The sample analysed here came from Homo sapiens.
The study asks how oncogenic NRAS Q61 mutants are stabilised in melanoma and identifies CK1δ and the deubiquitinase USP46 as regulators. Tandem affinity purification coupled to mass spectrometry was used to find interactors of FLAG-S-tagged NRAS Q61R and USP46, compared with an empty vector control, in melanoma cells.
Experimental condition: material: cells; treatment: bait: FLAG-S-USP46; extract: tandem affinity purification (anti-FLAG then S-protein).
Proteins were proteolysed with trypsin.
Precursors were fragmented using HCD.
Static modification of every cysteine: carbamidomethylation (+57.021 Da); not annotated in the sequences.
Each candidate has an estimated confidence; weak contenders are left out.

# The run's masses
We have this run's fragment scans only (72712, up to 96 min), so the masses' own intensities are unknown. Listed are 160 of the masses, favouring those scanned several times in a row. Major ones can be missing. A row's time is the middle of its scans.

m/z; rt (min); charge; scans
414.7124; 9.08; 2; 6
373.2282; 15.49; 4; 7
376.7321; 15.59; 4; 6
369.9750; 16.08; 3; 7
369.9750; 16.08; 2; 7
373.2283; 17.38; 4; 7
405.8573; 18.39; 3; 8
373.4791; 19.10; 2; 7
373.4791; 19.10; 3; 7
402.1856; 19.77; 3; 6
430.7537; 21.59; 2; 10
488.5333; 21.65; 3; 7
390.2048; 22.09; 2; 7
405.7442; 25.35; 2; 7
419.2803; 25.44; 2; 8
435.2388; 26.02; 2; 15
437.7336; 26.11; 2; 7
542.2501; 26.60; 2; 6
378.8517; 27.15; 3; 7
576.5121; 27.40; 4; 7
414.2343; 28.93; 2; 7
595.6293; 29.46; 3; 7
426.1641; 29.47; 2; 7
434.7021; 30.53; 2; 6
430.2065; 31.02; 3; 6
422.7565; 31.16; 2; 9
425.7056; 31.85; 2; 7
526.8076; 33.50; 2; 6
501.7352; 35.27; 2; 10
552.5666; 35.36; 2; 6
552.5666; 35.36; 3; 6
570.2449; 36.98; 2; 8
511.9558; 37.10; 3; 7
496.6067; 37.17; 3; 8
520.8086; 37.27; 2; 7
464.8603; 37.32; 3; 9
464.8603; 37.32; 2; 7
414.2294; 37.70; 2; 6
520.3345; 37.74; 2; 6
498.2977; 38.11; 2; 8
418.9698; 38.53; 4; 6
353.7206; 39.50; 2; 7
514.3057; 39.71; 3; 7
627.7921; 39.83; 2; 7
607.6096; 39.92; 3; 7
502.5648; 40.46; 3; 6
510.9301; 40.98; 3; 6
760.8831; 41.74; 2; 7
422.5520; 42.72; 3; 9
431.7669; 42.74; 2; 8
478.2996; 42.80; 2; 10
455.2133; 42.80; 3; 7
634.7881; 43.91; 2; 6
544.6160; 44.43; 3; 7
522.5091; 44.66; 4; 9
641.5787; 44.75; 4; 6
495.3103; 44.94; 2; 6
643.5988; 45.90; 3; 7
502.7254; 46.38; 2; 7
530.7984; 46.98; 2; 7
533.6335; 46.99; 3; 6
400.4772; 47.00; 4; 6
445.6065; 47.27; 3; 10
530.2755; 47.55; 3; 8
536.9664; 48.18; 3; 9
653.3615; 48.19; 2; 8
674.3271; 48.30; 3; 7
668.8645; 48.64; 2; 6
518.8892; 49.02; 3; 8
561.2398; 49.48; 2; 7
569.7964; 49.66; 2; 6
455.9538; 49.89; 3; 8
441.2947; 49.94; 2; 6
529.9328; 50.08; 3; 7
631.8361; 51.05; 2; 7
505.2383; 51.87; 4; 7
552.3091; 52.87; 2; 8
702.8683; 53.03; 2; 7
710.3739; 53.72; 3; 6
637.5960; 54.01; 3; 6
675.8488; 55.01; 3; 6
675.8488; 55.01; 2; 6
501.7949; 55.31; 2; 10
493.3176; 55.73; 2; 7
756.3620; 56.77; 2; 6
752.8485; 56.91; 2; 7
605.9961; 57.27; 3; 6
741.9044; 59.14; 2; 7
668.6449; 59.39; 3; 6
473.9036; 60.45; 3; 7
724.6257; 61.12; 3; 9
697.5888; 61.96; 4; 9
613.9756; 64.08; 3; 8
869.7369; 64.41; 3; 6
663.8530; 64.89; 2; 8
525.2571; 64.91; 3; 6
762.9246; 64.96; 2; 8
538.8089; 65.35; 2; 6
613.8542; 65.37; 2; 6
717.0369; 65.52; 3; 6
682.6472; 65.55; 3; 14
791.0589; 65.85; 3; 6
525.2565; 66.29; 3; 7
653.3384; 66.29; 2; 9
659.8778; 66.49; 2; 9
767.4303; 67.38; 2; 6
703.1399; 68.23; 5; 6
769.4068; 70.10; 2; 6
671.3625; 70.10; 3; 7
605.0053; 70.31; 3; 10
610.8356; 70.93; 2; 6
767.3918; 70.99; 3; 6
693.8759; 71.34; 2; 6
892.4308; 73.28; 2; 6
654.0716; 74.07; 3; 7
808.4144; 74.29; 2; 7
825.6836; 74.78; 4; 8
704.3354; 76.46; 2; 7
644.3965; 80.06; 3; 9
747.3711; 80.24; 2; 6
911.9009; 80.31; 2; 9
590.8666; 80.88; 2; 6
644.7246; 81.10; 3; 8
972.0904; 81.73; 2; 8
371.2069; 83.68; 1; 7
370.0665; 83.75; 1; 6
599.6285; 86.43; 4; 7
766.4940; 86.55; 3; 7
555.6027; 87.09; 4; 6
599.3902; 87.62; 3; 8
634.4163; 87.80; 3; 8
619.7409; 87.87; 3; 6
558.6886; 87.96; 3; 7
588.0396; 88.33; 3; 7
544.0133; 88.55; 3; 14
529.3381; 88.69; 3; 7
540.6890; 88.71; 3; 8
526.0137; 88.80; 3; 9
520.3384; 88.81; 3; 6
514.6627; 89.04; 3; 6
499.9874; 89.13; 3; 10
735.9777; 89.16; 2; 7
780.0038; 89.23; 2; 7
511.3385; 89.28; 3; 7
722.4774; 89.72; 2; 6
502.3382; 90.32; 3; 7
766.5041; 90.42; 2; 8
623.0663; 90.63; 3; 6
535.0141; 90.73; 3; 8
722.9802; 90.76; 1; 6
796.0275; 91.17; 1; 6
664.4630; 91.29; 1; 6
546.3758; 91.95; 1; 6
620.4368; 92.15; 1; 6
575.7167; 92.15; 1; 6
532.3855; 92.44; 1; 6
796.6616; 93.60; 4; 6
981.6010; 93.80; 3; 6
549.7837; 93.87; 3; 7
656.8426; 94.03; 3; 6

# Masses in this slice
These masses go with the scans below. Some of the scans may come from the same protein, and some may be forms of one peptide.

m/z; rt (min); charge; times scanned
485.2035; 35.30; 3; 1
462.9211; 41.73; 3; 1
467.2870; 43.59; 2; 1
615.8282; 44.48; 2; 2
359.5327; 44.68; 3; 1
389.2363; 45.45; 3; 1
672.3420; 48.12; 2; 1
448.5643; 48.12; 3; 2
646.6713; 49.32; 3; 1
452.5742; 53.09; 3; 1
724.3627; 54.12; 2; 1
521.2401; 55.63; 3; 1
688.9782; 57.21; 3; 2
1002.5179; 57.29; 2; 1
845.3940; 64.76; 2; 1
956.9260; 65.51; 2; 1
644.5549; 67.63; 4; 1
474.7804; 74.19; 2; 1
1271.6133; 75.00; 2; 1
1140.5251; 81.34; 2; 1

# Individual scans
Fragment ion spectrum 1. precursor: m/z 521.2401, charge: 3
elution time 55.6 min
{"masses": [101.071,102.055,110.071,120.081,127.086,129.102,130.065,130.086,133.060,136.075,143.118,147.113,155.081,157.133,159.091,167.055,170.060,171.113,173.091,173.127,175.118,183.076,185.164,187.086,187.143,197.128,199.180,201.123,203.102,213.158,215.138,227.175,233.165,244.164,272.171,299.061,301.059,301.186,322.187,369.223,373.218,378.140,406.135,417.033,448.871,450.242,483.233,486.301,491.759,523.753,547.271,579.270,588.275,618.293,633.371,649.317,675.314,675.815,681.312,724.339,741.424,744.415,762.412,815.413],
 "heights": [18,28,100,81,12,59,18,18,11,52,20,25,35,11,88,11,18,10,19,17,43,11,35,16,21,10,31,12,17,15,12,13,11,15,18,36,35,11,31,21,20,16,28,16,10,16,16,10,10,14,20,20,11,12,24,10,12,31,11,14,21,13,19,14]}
Assignments: Imm-H 110.071, Imm-W 159.091, Imm-F 120.081, y1+ 175.118, a1+ 102.055, y5+ 633.371, y3+ 373.218, y9-H2O++ 579.270, a2+ 173.091, y6+ 762.412, y2+ 272.171, y7++ 450.242, y8++ 523.753, y10++ 681.312, b2-H2O+ 183.076, y9++ 588.275, y8-CH4SO++ 491.759, y4+ 486.301, y10-CH4SO++ 649.317
Proposed peptide: EAWEM(+15.99)HEFLTPR (near certain)

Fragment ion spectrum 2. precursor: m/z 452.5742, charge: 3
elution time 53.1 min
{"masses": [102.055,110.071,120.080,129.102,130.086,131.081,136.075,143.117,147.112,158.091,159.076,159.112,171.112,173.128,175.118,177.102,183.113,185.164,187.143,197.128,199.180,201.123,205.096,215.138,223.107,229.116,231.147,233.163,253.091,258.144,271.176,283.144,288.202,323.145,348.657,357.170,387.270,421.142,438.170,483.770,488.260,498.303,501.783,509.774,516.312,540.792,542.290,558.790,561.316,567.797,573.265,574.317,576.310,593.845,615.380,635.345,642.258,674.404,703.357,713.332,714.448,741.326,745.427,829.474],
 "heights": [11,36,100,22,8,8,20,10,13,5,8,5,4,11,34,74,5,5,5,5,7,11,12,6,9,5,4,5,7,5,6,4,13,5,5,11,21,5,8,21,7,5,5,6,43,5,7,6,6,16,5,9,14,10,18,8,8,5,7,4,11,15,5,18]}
Assignments: Imm-F 120.080, a2+ 177.102, y4+ 516.312, Imm-H 110.071, y1+ 175.118, y8++ 483.770, y3+ 387.270, y7+ 829.474, y5+ 615.380, y10-NH3++ 567.797, b7+ 741.326, y10++ 576.310, y2+ 288.202, b2+ 205.096, y6+ 714.448, VE-CO internal 201.123, Imm-E 102.055, ANHD internal 438.170, b6+ 642.258, HD internal 253.091, y2-NH3+ 271.176, ANH internal 323.145, y1-NH3+ 158.091, y4-H2O+ 498.303, VE internal 229.116, y9++ 540.792, a7+ 713.332
Proposed peptide: GFANHDVVEVLR (near certain)

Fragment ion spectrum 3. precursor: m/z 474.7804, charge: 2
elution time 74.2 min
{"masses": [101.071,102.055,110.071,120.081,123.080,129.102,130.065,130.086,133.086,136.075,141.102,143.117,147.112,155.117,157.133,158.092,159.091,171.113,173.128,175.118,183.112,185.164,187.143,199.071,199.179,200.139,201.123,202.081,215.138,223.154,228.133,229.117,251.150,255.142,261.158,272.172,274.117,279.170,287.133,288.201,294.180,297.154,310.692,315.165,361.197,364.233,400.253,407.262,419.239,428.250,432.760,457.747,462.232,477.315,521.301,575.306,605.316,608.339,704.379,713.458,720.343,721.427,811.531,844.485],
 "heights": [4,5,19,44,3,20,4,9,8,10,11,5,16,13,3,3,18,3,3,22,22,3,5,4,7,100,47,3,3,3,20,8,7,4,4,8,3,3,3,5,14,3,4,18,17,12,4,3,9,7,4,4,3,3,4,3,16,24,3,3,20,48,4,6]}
Assignments: a2+ 200.139, y6+ 721.427, IS internal 201.123, Imm-F 120.081, y5+ 608.339, IS-H2O internal 183.112, y1-H2O+ 129.102, b2+ 228.133, ISN internal 315.165, y1+ 147.112, y2+ 294.180, y1-NH3+ 130.086, b4+ 428.250, y4++ 261.158, a4+ 400.253, y4+ 521.301, SNLF internal 462.232, SN internal 202.081, y3+ 407.262, IS-CO internal 173.128, ISN-H2O internal 297.154
Proposed peptide: NIISNLFK (near certain)

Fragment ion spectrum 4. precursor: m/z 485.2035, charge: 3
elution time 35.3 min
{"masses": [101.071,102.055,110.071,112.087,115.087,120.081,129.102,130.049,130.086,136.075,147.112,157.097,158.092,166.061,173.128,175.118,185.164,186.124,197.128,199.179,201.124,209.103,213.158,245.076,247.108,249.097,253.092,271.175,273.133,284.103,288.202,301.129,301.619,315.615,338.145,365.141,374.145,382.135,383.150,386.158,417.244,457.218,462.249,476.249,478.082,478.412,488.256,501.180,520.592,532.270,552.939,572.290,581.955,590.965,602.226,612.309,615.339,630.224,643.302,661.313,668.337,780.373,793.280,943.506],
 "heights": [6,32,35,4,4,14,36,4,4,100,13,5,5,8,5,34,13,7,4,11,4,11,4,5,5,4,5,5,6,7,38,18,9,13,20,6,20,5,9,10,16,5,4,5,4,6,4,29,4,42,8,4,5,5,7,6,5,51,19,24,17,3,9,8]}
Assignments: Imm-Y 136.075, b5+ 630.224, y4+ 532.270, y2+ 288.202, Imm-H 110.071, y1+ 175.118, Imm-E 102.055, b4+ 501.180, y5+ 661.313, y5-H2O+ 643.302, y3+ 417.244, b5++ 315.615, b3+ 386.158, b6+ 793.280, a5+ 602.226, Imm-Q 101.071, HDE internal 382.135, DE internal 245.076, y1-NH3+ 158.092, HD internal 253.092, y2-NH3+ 271.175, b2+ 249.097, Imm-R-NH3 112.087
Proposed peptide: (-17.03)-QHHDEYEDEIR (near certain)

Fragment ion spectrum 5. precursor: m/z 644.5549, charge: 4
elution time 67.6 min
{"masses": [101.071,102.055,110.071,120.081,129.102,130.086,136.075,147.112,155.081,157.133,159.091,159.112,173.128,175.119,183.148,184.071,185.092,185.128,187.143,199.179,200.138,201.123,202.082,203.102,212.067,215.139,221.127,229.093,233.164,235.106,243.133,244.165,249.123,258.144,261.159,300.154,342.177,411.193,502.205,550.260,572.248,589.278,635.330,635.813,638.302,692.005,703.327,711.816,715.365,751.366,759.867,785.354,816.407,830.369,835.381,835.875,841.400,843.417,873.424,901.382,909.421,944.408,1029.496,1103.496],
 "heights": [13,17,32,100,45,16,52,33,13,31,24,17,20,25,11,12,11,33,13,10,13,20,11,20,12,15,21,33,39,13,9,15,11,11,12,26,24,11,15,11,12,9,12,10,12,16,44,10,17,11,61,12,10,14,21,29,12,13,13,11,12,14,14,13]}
Assignments: Imm-F 120.081, y12++ 759.867, y1-H2O+ 129.102, y11++ 703.327, b2+ 229.093, y1+ 147.112, Imm-H 110.071, b3+ 342.177, Imm-E 102.055, y1-NH3+ 130.086, y18+++ 692.005, b4+ 502.205, y7+ 944.408, y14++ 873.424, Imm-Q 101.071, b2-NH3+ 212.067, y4+ 572.248, y12-NH3++ 751.366, y2-NH3+ 258.144, y13++ 816.407
Proposed peptide: NNLCPSGSNIISNLFKEDCHQK (very likely)

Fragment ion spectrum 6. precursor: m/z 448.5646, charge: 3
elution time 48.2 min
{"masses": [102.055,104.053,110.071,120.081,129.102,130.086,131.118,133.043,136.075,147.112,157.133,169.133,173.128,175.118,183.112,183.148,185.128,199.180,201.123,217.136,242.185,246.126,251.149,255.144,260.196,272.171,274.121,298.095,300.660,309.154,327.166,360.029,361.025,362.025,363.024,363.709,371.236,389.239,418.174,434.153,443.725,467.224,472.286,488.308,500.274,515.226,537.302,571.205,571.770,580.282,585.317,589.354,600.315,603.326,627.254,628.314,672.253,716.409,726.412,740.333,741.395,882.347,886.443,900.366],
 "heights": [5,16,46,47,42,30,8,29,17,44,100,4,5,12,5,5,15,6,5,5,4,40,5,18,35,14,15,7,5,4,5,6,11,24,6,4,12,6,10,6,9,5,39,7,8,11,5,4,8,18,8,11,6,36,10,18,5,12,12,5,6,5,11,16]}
Assignments: a2+ 157.133, Imm-H 110.071, y1+ 147.112, y1-H2O+ 129.102, LC-CO internal 246.126, y2+ 260.196, y1-NH3+ 130.086, Imm-C(cam) 133.043, y9++ 580.282, y10-NH3++ 628.314, b2+ 185.128, LC internal 274.121, y6+ 726.412, y7+ 886.443, y5+ 589.354, y7++ 443.725, y9-NH3++ 571.770, y4+ 488.308, CH internal 298.095, y3+ 389.239, CLC internal 434.153, TV-H2O internal 183.112, Imm-E 102.055, TV internal 201.123, HTVE internal 467.224, TV-CO internal 173.128, y6++ 363.709, y2-H2O+ 242.185
Proposed peptide: ALCLCHTVEIK (near certain)

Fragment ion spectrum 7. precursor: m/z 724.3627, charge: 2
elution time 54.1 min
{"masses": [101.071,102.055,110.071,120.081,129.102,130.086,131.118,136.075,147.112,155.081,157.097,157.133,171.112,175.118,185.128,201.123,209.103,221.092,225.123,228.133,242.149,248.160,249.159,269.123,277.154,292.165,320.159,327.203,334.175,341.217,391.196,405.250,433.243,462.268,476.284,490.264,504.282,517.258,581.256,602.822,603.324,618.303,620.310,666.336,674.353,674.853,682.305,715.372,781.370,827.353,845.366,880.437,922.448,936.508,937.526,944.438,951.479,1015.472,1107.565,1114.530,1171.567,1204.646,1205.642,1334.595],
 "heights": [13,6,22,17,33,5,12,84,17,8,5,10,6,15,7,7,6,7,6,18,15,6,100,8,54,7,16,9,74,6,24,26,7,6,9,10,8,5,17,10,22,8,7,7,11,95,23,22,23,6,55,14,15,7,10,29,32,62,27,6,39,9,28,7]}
Assignments: a2+ 249.159, Imm-Y 136.075, b3+ 334.175, y9+ 1015.472, y7+ 845.366, b2+ 277.154, y11+ 1171.567, y1-H2O+ 129.102, y9-CH4SO+ 951.479, y8+ 944.438, y11-CH4SO+ 1107.565, a4+ 405.250, YGVA internal 391.196, y7-CH4SO+ 781.370, y6+ 682.305, GVA internal 228.133, y1+ 147.112, y5+ 581.256, YGV internal 320.159, y8-CH4SO+ 880.437, GVAV internal 327.203, a5+ 476.284, b5+ 504.282, y6-CH4SO+ 618.303, b4+ 433.243, YG internal 221.092, VA internal 171.112, y7-H2O+ 827.353, y2+ 248.160, y10+ 1114.530, Imm-E 102.055, y1-NH3+ 130.086, y5-CH4SO+ 517.258, GV internal 157.097
Proposed peptide: IYGVAVYTGM(+15.99)ETK (near certain)

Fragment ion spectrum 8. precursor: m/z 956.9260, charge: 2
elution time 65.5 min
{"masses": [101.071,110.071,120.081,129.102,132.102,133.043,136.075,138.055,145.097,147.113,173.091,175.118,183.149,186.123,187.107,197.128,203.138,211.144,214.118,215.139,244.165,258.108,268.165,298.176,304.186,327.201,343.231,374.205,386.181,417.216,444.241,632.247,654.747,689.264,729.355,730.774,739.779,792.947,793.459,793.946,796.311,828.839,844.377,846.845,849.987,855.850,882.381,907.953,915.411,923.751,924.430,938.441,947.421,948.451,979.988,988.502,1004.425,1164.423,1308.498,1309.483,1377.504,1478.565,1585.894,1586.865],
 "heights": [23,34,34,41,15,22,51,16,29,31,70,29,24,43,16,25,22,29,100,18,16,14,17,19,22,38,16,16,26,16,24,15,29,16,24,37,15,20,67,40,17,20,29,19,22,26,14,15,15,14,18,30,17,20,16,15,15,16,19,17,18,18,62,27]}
Assignments: Imm-F 120.081, Imm-H 110.071, b7+ 844.377, b11++ 654.747, b3+ 386.181, b15++ 855.850, b6+ 729.355, Imm-C(cam) 133.043, y2+ 203.138, y3+ 304.186, b15-H2O++ 846.845, b11+ 1308.498, b12-H2O+ 1377.504, b13-H2O+ 1478.565, b9+ 1164.423, b12-H2O++ 689.264, b13-H2O++ 739.779, y1+ 132.102, b8+ 1004.425, b16-H2O++ 882.381
Proposed peptide: TFHETLDCCGSSTLTAL (near certain)

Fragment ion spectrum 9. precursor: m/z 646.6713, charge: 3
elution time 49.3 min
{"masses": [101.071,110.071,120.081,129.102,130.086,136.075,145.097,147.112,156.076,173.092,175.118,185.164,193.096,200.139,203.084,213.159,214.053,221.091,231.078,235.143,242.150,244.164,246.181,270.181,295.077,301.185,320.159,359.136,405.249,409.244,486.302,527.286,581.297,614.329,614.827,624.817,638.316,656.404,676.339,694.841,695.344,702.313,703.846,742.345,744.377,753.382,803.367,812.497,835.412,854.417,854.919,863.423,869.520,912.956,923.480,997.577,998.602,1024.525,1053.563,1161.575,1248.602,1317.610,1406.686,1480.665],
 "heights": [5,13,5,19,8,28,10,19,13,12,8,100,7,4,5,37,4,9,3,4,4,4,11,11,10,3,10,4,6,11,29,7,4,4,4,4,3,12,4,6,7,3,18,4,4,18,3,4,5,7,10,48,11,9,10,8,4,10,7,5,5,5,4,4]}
Assignments: a2+ 185.164, y17++ 863.423, b2+ 213.159, Imm-Y 136.075, y1-H2O+ 129.102, y1+ 147.112, y14++ 703.846, y15++ 753.382, Imm-H 110.071, y3+ 409.244, y2+ 246.181, b3+ 270.181, y9+ 923.480, VGY internal 320.159, y17-H2O++ iso1 854.919, y10+ 1024.525, y18++ 912.956, GY internal 221.091, y1-NH3+ 130.086, y17-H2O++ 854.417, GY-CO internal 193.096, y14-H2O++ iso1 695.344, y14-H2O++ 694.841, y14+ 1406.686, y11++ 581.297, y12++ 624.817, y15-H2O++ 744.377
Proposed peptide: IVGYVGTSHTGEASGIYVK (near certain)
Another precursor seems to contribute: M(+15.99)M(+15.99)QGGVGIPTIR (2+), giving y1+ 175.118, b2+ 295.077, y4+ 486.302, y6+ 656.404, y8+ 812.497, y9+ 869.520, y10+ 997.577

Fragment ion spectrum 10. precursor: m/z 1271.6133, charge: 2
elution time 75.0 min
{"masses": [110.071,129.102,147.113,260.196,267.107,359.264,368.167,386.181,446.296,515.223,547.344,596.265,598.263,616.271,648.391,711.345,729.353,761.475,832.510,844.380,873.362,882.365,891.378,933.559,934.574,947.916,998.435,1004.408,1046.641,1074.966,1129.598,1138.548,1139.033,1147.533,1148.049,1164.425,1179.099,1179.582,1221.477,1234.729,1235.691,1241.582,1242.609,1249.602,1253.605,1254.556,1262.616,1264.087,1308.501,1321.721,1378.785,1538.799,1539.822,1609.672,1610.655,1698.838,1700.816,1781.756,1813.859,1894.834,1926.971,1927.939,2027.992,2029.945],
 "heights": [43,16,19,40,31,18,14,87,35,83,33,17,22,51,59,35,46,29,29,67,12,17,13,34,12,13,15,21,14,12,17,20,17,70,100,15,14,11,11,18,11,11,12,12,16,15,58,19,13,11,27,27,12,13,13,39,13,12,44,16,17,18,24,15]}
Against scan 8, the neutral mass is about 629.37 Da heavier. Recurring here: that scan's b3+, b6+, b7+, b8+ and b11+. Shifted by that mass: that scan's y1+ to 761.475 (y7+ here), y2+ to 832.510 (y8+ here), y3+ to 933.559 (y9+ here).
Assignments: b3+ 386.181, b4+ 515.223, b7+ 844.380, y6+ 648.391, parent-H2O++ 1262.616, b5+ 616.271, b6+ 729.353, y17+ 1813.859, Imm-H 110.071, y2+ 260.196, y16+ 1698.838, b6-H2O+ 711.345, y4+ 446.296, y9+ 933.559, y5+ 547.344, HE internal 267.107, y7+ 761.475, y8+ 832.510, y15+ 1538.799, y14+ 1378.785, y19+ 2027.992, b5-H2O+ 598.263, b8+ 1004.408, y21-H2O++ 1138.548, y1+ 147.113, y12+ 1234.729, y3+ 359.264, y21-NH3++ 1139.033, b16-H2O++ 882.365, b17+ 1894.834, y1-H2O+ 129.102, b18++ 998.435, y10+ 1046.641, b3-H2O+ 368.167, b14+ 1609.672, b11+ 1308.501, b17++ 947.916, b16++ 891.378, b16+ 1781.756
Proposed peptide: TFHETLDCCGSSTLTALTTSVLK (near certain)

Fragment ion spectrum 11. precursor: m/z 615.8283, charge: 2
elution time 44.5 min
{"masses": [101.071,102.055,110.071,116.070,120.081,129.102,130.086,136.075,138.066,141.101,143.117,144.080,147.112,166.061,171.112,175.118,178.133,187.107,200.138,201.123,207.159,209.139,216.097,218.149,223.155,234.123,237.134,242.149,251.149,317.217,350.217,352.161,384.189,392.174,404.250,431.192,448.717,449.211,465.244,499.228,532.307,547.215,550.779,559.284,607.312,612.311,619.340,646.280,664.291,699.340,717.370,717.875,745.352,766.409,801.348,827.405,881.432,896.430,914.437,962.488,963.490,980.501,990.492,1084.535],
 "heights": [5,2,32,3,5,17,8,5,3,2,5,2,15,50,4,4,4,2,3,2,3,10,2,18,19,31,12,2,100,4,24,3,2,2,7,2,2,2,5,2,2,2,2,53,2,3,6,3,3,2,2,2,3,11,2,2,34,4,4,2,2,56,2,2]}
Assignments: b2+ 251.149, y9+ 980.501, y10++ 559.284, y8+ 881.432, Imm-H 110.071, b3+ 350.217, a2+ 223.155, y2+ 218.149, y1-H2O+ 129.102, y1+ 147.112, HV internal 237.134, y7+ 766.409, HV-CO internal 209.139, y1-NH3+ 130.086, y4+ 404.250, y6+ 619.340, Imm-F 120.081, b4+ 465.244, VA-CO internal 143.117, Imm-Q 101.071, VA internal 171.112, b8-H2O+ 896.430, y3+ 317.217, b8+ 914.437, HVD internal 352.161, y2-H2O+ 200.138, b5+ 612.311, b8-H2O++ 448.717, b8-NH3++ 449.211, y5+ 532.307, SQ internal 216.097, b6+ 699.340, y2-NH3+ 201.123, y9-H2O+ iso1 963.490, parent-NH3++ 607.312, SV internal 187.107, y9-H2O+ 962.488, b10+ 1084.535, b7+ 827.405, HVDF internal 499.228
Proposed peptide: IHVDFSQSVAK (near certain)

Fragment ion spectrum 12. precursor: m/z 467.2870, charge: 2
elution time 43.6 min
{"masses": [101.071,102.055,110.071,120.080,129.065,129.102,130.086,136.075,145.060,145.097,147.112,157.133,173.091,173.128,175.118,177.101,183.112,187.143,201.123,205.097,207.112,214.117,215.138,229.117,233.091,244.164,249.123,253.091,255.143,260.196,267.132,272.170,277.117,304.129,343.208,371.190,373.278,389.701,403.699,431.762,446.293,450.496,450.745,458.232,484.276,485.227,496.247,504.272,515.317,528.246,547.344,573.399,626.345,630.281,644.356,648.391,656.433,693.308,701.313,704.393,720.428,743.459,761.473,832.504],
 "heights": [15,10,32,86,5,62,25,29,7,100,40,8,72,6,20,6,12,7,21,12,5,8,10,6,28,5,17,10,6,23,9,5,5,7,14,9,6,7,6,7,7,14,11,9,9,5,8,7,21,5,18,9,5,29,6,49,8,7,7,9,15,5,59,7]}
Compared with scan 10, this peptide measures about 1608.65 Da lighter. Shared peaks include scan 10's y1+, y2+, y4+, y5+, y6+, y7+ and y8+.
Assignments: a2+ 145.097, b2+ 173.091, y1-H2O+ 129.102, y7+ 761.473, y6+ 648.391, y1+ 147.112, y1-NH3+ 130.086, y2+ 260.196, y5+ 547.344, y4-NH3++ 215.138, y4+ 446.293, y8+ 832.504, y7-H2O+ 743.459
Proposed peptide: TALTTSVLK (near certain)

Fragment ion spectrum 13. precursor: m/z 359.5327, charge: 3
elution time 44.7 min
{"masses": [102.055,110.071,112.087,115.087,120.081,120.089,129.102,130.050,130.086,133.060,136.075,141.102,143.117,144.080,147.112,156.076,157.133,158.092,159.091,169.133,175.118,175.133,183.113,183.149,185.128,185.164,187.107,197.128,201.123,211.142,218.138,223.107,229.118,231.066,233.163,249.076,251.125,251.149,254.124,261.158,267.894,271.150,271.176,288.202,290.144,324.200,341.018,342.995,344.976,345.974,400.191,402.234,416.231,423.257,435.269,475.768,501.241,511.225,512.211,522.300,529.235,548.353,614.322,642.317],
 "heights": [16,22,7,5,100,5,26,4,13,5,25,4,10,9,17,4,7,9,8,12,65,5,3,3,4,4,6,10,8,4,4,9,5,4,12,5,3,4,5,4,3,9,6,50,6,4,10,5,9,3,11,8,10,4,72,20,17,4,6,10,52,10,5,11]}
Assignments: Imm-F 120.081, y3+ 435.269, y1+ 175.118, b4+ 529.235, y2+ 288.202, a4+ 501.241, Imm-E 102.055, LF-CO internal 233.163, b3+ 400.191, b5+ 642.317, y4+ 548.353, b2+ 271.150, y1-NH3+ 158.092, Imm-R-NH3 112.087, b4-NH3+ 512.211, y2-NH3+ 271.176, b2-NH3+ 254.124, a5+ 614.322, LF internal 261.158, y3++ 218.138, b4-H2O+ 511.225
Proposed peptide: NREELFLR (near certain)

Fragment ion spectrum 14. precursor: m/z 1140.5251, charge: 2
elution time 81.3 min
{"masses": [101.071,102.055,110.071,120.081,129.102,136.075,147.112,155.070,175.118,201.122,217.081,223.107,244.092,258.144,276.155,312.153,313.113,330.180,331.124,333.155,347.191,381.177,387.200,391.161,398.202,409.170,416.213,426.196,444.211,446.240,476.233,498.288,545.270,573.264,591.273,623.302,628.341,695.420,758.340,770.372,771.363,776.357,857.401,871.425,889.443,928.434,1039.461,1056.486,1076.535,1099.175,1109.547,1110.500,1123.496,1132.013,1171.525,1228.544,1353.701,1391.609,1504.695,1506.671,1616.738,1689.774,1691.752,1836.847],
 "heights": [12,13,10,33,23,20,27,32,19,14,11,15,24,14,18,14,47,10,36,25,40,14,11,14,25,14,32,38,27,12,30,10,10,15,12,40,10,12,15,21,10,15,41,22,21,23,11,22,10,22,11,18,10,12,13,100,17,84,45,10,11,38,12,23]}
Assignments: y11+ 1228.544, y12+ 1391.609, b4-H2O+ 313.113, y13+ 1504.695, y7+ 857.401, y3+ 347.191, y5+ 623.302, b5-H2O+ 426.196, y15+ 1689.774, b4+ 331.124, Imm-F 120.081, a5+ 416.213, y4+ 476.233, b5+ 444.211, y1+ 147.112, FGQ internal 333.155, b3+ 244.092, y8+ 928.434, y1-H2O+ 129.102, y16+ 1836.847, b9-H2O+ 871.425, y9+ 1056.486, b9+ 889.443, y6+ 770.372, Imm-Y 136.075, y2+ 276.155, b8+ 776.357, b6-H2O+ 573.264, b8-H2O+ 758.340, y2-H2O+ 258.144, SI internal 201.122, y10+ 1171.525, Imm-E 102.055, parent-NH3++ 1132.013, Imm-Q 101.071, IFGQ internal 446.240, b6+ 591.273, y9-NH3+ 1039.461, ES internal 217.081
Proposed peptide: GGESIFGQLYGDQASFFEAEK (near certain)

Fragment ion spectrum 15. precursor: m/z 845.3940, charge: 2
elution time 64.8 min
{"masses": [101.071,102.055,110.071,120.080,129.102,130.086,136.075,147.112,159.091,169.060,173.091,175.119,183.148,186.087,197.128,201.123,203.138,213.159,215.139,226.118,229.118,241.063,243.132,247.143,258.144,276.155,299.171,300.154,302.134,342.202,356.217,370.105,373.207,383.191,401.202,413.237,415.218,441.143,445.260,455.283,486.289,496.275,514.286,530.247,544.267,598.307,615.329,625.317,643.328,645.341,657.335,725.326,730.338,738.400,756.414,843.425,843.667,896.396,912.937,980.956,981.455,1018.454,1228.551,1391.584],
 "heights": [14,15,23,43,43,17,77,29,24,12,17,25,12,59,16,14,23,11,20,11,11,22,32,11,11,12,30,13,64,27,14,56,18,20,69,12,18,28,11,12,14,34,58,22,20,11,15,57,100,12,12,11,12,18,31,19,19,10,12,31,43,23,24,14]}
Against scan 14, the neutral mass is about 590.26 Da lighter. Shared peaks include scan 14's y1+, y2+ and y11+.
Assignments: Imm-Y 136.075, b2+ 186.087, Imm-F 120.080, y1-H2O+ 129.102, b3+ 299.171, y1+ 147.112, y11+ 1228.551, y1-NH3+ 130.086, Imm-E 102.055, Imm-Q 101.071, b2-NH3+ 169.060, y2+ 276.155, y2-H2O+ 258.144
Proposed peptide: GQLYGDQASFFEAEK (likely)

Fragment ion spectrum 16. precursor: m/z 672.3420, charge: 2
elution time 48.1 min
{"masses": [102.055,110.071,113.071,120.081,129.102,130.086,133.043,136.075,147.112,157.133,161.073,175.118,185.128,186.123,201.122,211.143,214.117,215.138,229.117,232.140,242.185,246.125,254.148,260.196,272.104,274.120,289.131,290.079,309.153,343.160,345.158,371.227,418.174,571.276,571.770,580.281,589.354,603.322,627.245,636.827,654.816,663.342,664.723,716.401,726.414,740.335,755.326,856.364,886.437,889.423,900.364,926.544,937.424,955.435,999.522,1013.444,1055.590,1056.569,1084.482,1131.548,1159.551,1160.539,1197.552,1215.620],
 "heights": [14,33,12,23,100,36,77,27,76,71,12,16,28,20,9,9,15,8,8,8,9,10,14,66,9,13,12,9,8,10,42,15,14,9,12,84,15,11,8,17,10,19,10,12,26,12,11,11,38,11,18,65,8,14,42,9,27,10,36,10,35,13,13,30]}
The same neutral mass as scan 6, in a different charge state and at about the same time. The peaks in common include that scan's b2+, y1+, y2+, y5+, y6+, y7+ and y9++.
Assignments: y1-H2O+ 129.102, y9++ 580.281, Imm-C(cam) 133.043, y1+ 147.112, a2+ 157.133, y2+ 260.196, b3+ 345.158, y8+ 999.522, y7+ 886.437, b9+ 1084.482, y1-NH3+ 130.086, y9+ 1159.551, Imm-H 110.071, b2+ 185.128, y6+ 726.414, parent-H2O++ 663.342, y10++ 636.827, y3-H2O+ 371.227, y5+ 589.354, Imm-E 102.055, b8+ 955.435, LC internal 274.120, y9-NH3++ 571.770, b7+ 856.364, b6+ 755.326, LC-CO internal 246.125, TV internal 201.122, y2-H2O+ 242.185, y9-H2O++ 571.276, VE internal 229.117, b8-H2O+ 937.424
Proposed peptide: ALCLCHTVEIK (near certain)

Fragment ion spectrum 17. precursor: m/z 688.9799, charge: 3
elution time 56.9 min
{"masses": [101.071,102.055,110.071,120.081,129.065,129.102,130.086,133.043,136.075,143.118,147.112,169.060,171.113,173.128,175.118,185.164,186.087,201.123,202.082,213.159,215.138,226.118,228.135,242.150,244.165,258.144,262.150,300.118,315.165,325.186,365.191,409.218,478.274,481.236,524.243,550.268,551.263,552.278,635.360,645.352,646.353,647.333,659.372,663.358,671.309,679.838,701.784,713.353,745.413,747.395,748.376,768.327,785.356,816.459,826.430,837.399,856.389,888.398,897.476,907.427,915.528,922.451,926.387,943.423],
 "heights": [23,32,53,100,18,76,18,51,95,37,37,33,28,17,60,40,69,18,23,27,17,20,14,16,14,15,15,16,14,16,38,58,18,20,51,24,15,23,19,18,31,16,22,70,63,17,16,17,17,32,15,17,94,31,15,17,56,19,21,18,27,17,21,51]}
Assignments: Imm-F 120.081, y6+ 785.356, b6+ 663.358, b2+ 186.087, y5+ 671.309, y1+ 175.118, y3+ 409.218, y7+ 856.389, Imm-H 110.071, Imm-C(cam) 133.043, y8+ 943.423, y4+ 524.243, LNH internal 365.191, b2-NH3+ 169.060, b5+ 550.268, Imm-Q 101.071, y8-NH3+ 926.387, a6+ 635.360, LNHI internal 478.274, b6-H2O+ 645.352, y6-NH3+ 768.327, PSD internal 300.118, QL internal 242.150, y12++ 701.784, y2+ 262.150, LN internal 228.135
Proposed peptide: GQLNHIPSDCSANFDFSR (near certain)

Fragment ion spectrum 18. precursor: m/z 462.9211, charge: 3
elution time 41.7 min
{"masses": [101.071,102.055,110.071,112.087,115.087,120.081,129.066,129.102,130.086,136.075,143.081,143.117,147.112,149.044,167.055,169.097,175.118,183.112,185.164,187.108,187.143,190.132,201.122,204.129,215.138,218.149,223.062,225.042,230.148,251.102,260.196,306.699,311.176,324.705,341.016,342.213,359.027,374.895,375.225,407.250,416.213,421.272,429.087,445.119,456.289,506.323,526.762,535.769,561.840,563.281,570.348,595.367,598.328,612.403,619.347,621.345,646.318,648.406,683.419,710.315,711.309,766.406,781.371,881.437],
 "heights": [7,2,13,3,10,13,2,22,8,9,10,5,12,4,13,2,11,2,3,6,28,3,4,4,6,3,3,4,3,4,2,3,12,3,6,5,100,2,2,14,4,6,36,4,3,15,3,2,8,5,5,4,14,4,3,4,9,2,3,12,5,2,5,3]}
Against scan 11, the neutral mass is about 156.10 Da heavier. Shared peaks include scan 11's y1+, y2+, y7+ and y8+. Moved by the same mass: scan 11's b2+ to 407.250 (b3+ here), b3+ to 506.323 (b4+ here), b4+ to 621.345 (b5+ here).
Assignments: y1-H2O+ 129.102, b4+ 506.323, b3+ 407.250, Imm-F 120.081, Imm-H 110.071, y1+ 147.112, b5++ 311.176, y1-NH3+ 130.086, Imm-Q 101.071, b5+ 621.345, y2-NH3+ 201.122, b3++ 204.129, y2+ 218.149, y8+ 881.437, b9-H2O++ 526.762, Imm-R-NH3 112.087, b9++ 535.769, y7+ 766.406
Proposed peptide: RIHVDFSQSVAK (near certain)

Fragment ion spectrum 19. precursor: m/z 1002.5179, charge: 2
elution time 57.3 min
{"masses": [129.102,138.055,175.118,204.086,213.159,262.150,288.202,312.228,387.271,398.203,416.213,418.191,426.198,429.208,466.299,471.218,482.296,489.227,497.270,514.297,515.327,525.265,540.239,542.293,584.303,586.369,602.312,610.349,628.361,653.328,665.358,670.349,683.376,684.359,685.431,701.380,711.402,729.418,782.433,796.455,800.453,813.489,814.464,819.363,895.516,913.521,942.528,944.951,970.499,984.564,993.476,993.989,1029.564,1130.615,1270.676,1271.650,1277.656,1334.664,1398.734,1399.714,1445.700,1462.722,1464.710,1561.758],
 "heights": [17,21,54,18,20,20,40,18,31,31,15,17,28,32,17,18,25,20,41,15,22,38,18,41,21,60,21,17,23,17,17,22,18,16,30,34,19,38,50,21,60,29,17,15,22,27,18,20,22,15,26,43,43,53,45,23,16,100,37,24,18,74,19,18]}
Assignments: y12+ 1334.664, y13+ 1462.722, y5+ 586.369, y1+ 175.118, y10+ 1130.615, y12-CH4SO+ 1270.676, y9+ 1029.564, parent-NH3++ 993.989, b6+ 542.293, y2+ 288.202, b6-NH3+ 525.265, y13-CH4SO+ 1398.734, y3+ 387.271, y6+ 685.431, y7+ 813.489, b5-NH3+ 426.198, b7+ 670.349, y4+ 515.327, y7-NH3+ 796.455, VL internal 213.159, y13-NH3+ 1445.700, y8+ 942.528, b7-NH3+ 653.328, y11+ 1277.656, a6+ 514.297
Proposed peptide: IGGTNVQGM(+15.99)TSEQVAQVLR (near certain)

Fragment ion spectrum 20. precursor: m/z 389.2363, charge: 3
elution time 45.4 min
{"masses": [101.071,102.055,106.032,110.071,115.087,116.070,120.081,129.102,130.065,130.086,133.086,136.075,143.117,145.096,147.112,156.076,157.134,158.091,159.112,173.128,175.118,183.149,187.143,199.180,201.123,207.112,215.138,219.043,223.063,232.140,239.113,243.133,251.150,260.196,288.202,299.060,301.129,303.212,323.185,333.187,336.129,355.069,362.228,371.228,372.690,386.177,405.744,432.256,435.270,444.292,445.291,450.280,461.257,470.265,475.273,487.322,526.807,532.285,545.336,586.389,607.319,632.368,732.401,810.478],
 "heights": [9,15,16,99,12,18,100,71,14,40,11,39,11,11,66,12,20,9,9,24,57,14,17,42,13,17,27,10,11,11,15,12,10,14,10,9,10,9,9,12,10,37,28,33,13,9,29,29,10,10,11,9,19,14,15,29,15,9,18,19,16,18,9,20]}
Assignments: Imm-H 110.071, y1-H2O+ 129.102, y1+ 147.112, a2+ 199.180, y1-NH3+ 130.086, y5+ 487.322, y8++ 405.744, y7++ 362.228, y8+ 810.478, y6+ 586.389, y9-H2O++ 461.257, y10++ 526.807, Imm-E 102.055, y2+ 260.196, y9++ 470.265, y3++ 159.112
Proposed peptide: ILESHVGIGIK (near certain)

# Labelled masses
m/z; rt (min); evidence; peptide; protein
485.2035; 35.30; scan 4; (-17.03)-QHHDEYEDEIR; CPD
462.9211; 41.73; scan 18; RIHVDFSQSVAK; PPIL4
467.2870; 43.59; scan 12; TALTTSVLK; CD81
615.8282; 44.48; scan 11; IHVDFSQSVAK; PPIL4
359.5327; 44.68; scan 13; NREELFLR; ATP11C
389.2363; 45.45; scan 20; ILESHVGIGIK; ATP11C
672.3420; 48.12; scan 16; ALCLCHTVEIK; ATP11C
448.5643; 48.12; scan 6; ALCLCHTVEIK; ATP11C
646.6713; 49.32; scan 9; IVGYVGTSHTGEASGIYVK; PATJ
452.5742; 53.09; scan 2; GFANHDVVEVLR; PATJ
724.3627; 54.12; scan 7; IYGVAVYTGM(+15.99)ETK; ATP11C
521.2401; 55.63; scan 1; EAWEM(+15.99)HEFLTPR; PATJ
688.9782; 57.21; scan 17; GQLNHIPSDCSANFDFSR; PATJ
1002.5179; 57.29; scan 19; IGGTNVQGM(+15.99)TSEQVAQVLR; PATJ
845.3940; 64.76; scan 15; GQLYGDQASFFEAEK (uncertain); PPIL4, if the peptide is right
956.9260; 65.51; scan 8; TFHETLDCCGSSTLTAL; CD81
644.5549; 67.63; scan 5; NNLCPSGSNIISNLFKEDCHQK; CD81
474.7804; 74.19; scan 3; NIISNLFK; CD81
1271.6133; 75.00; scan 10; TFHETLDCCGSSTLTALTTSVLK; CD81
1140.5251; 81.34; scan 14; GGESIFGQLYGDQASFFEAEK; PPIL4

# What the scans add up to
- Scans 1, 2, 9, 17 and 19: 5 peptides of InaD-like protein (PATJ, Q8NI35). These scans cover residues 62-79, 296-314, 380-398, 428-439 and 849-860 of its 1801 residues.
- Scans 3, 5, 8, 10 and 12: 5 peptides of CD81 antigen (CD81, P60033). These scans cover residues 149-193 of its 236 residues.
- Scans 6, 7, 13, 16 and 20: 4 peptides of Phospholipid-transporting ATPase IG (ATP11C, Q8NB49). These scans cover residues 260-272, 460-478 and 827-837 of its 1132 residues.
- Scans 11, 14 and 18: 3 peptides of Peptidyl-prolyl cis-trans isomerase-like 4 (PPIL4, Q8WUA2). These scans cover residues 62-82 and 310-321 of its 492 residues. Scan 15 may belong here too.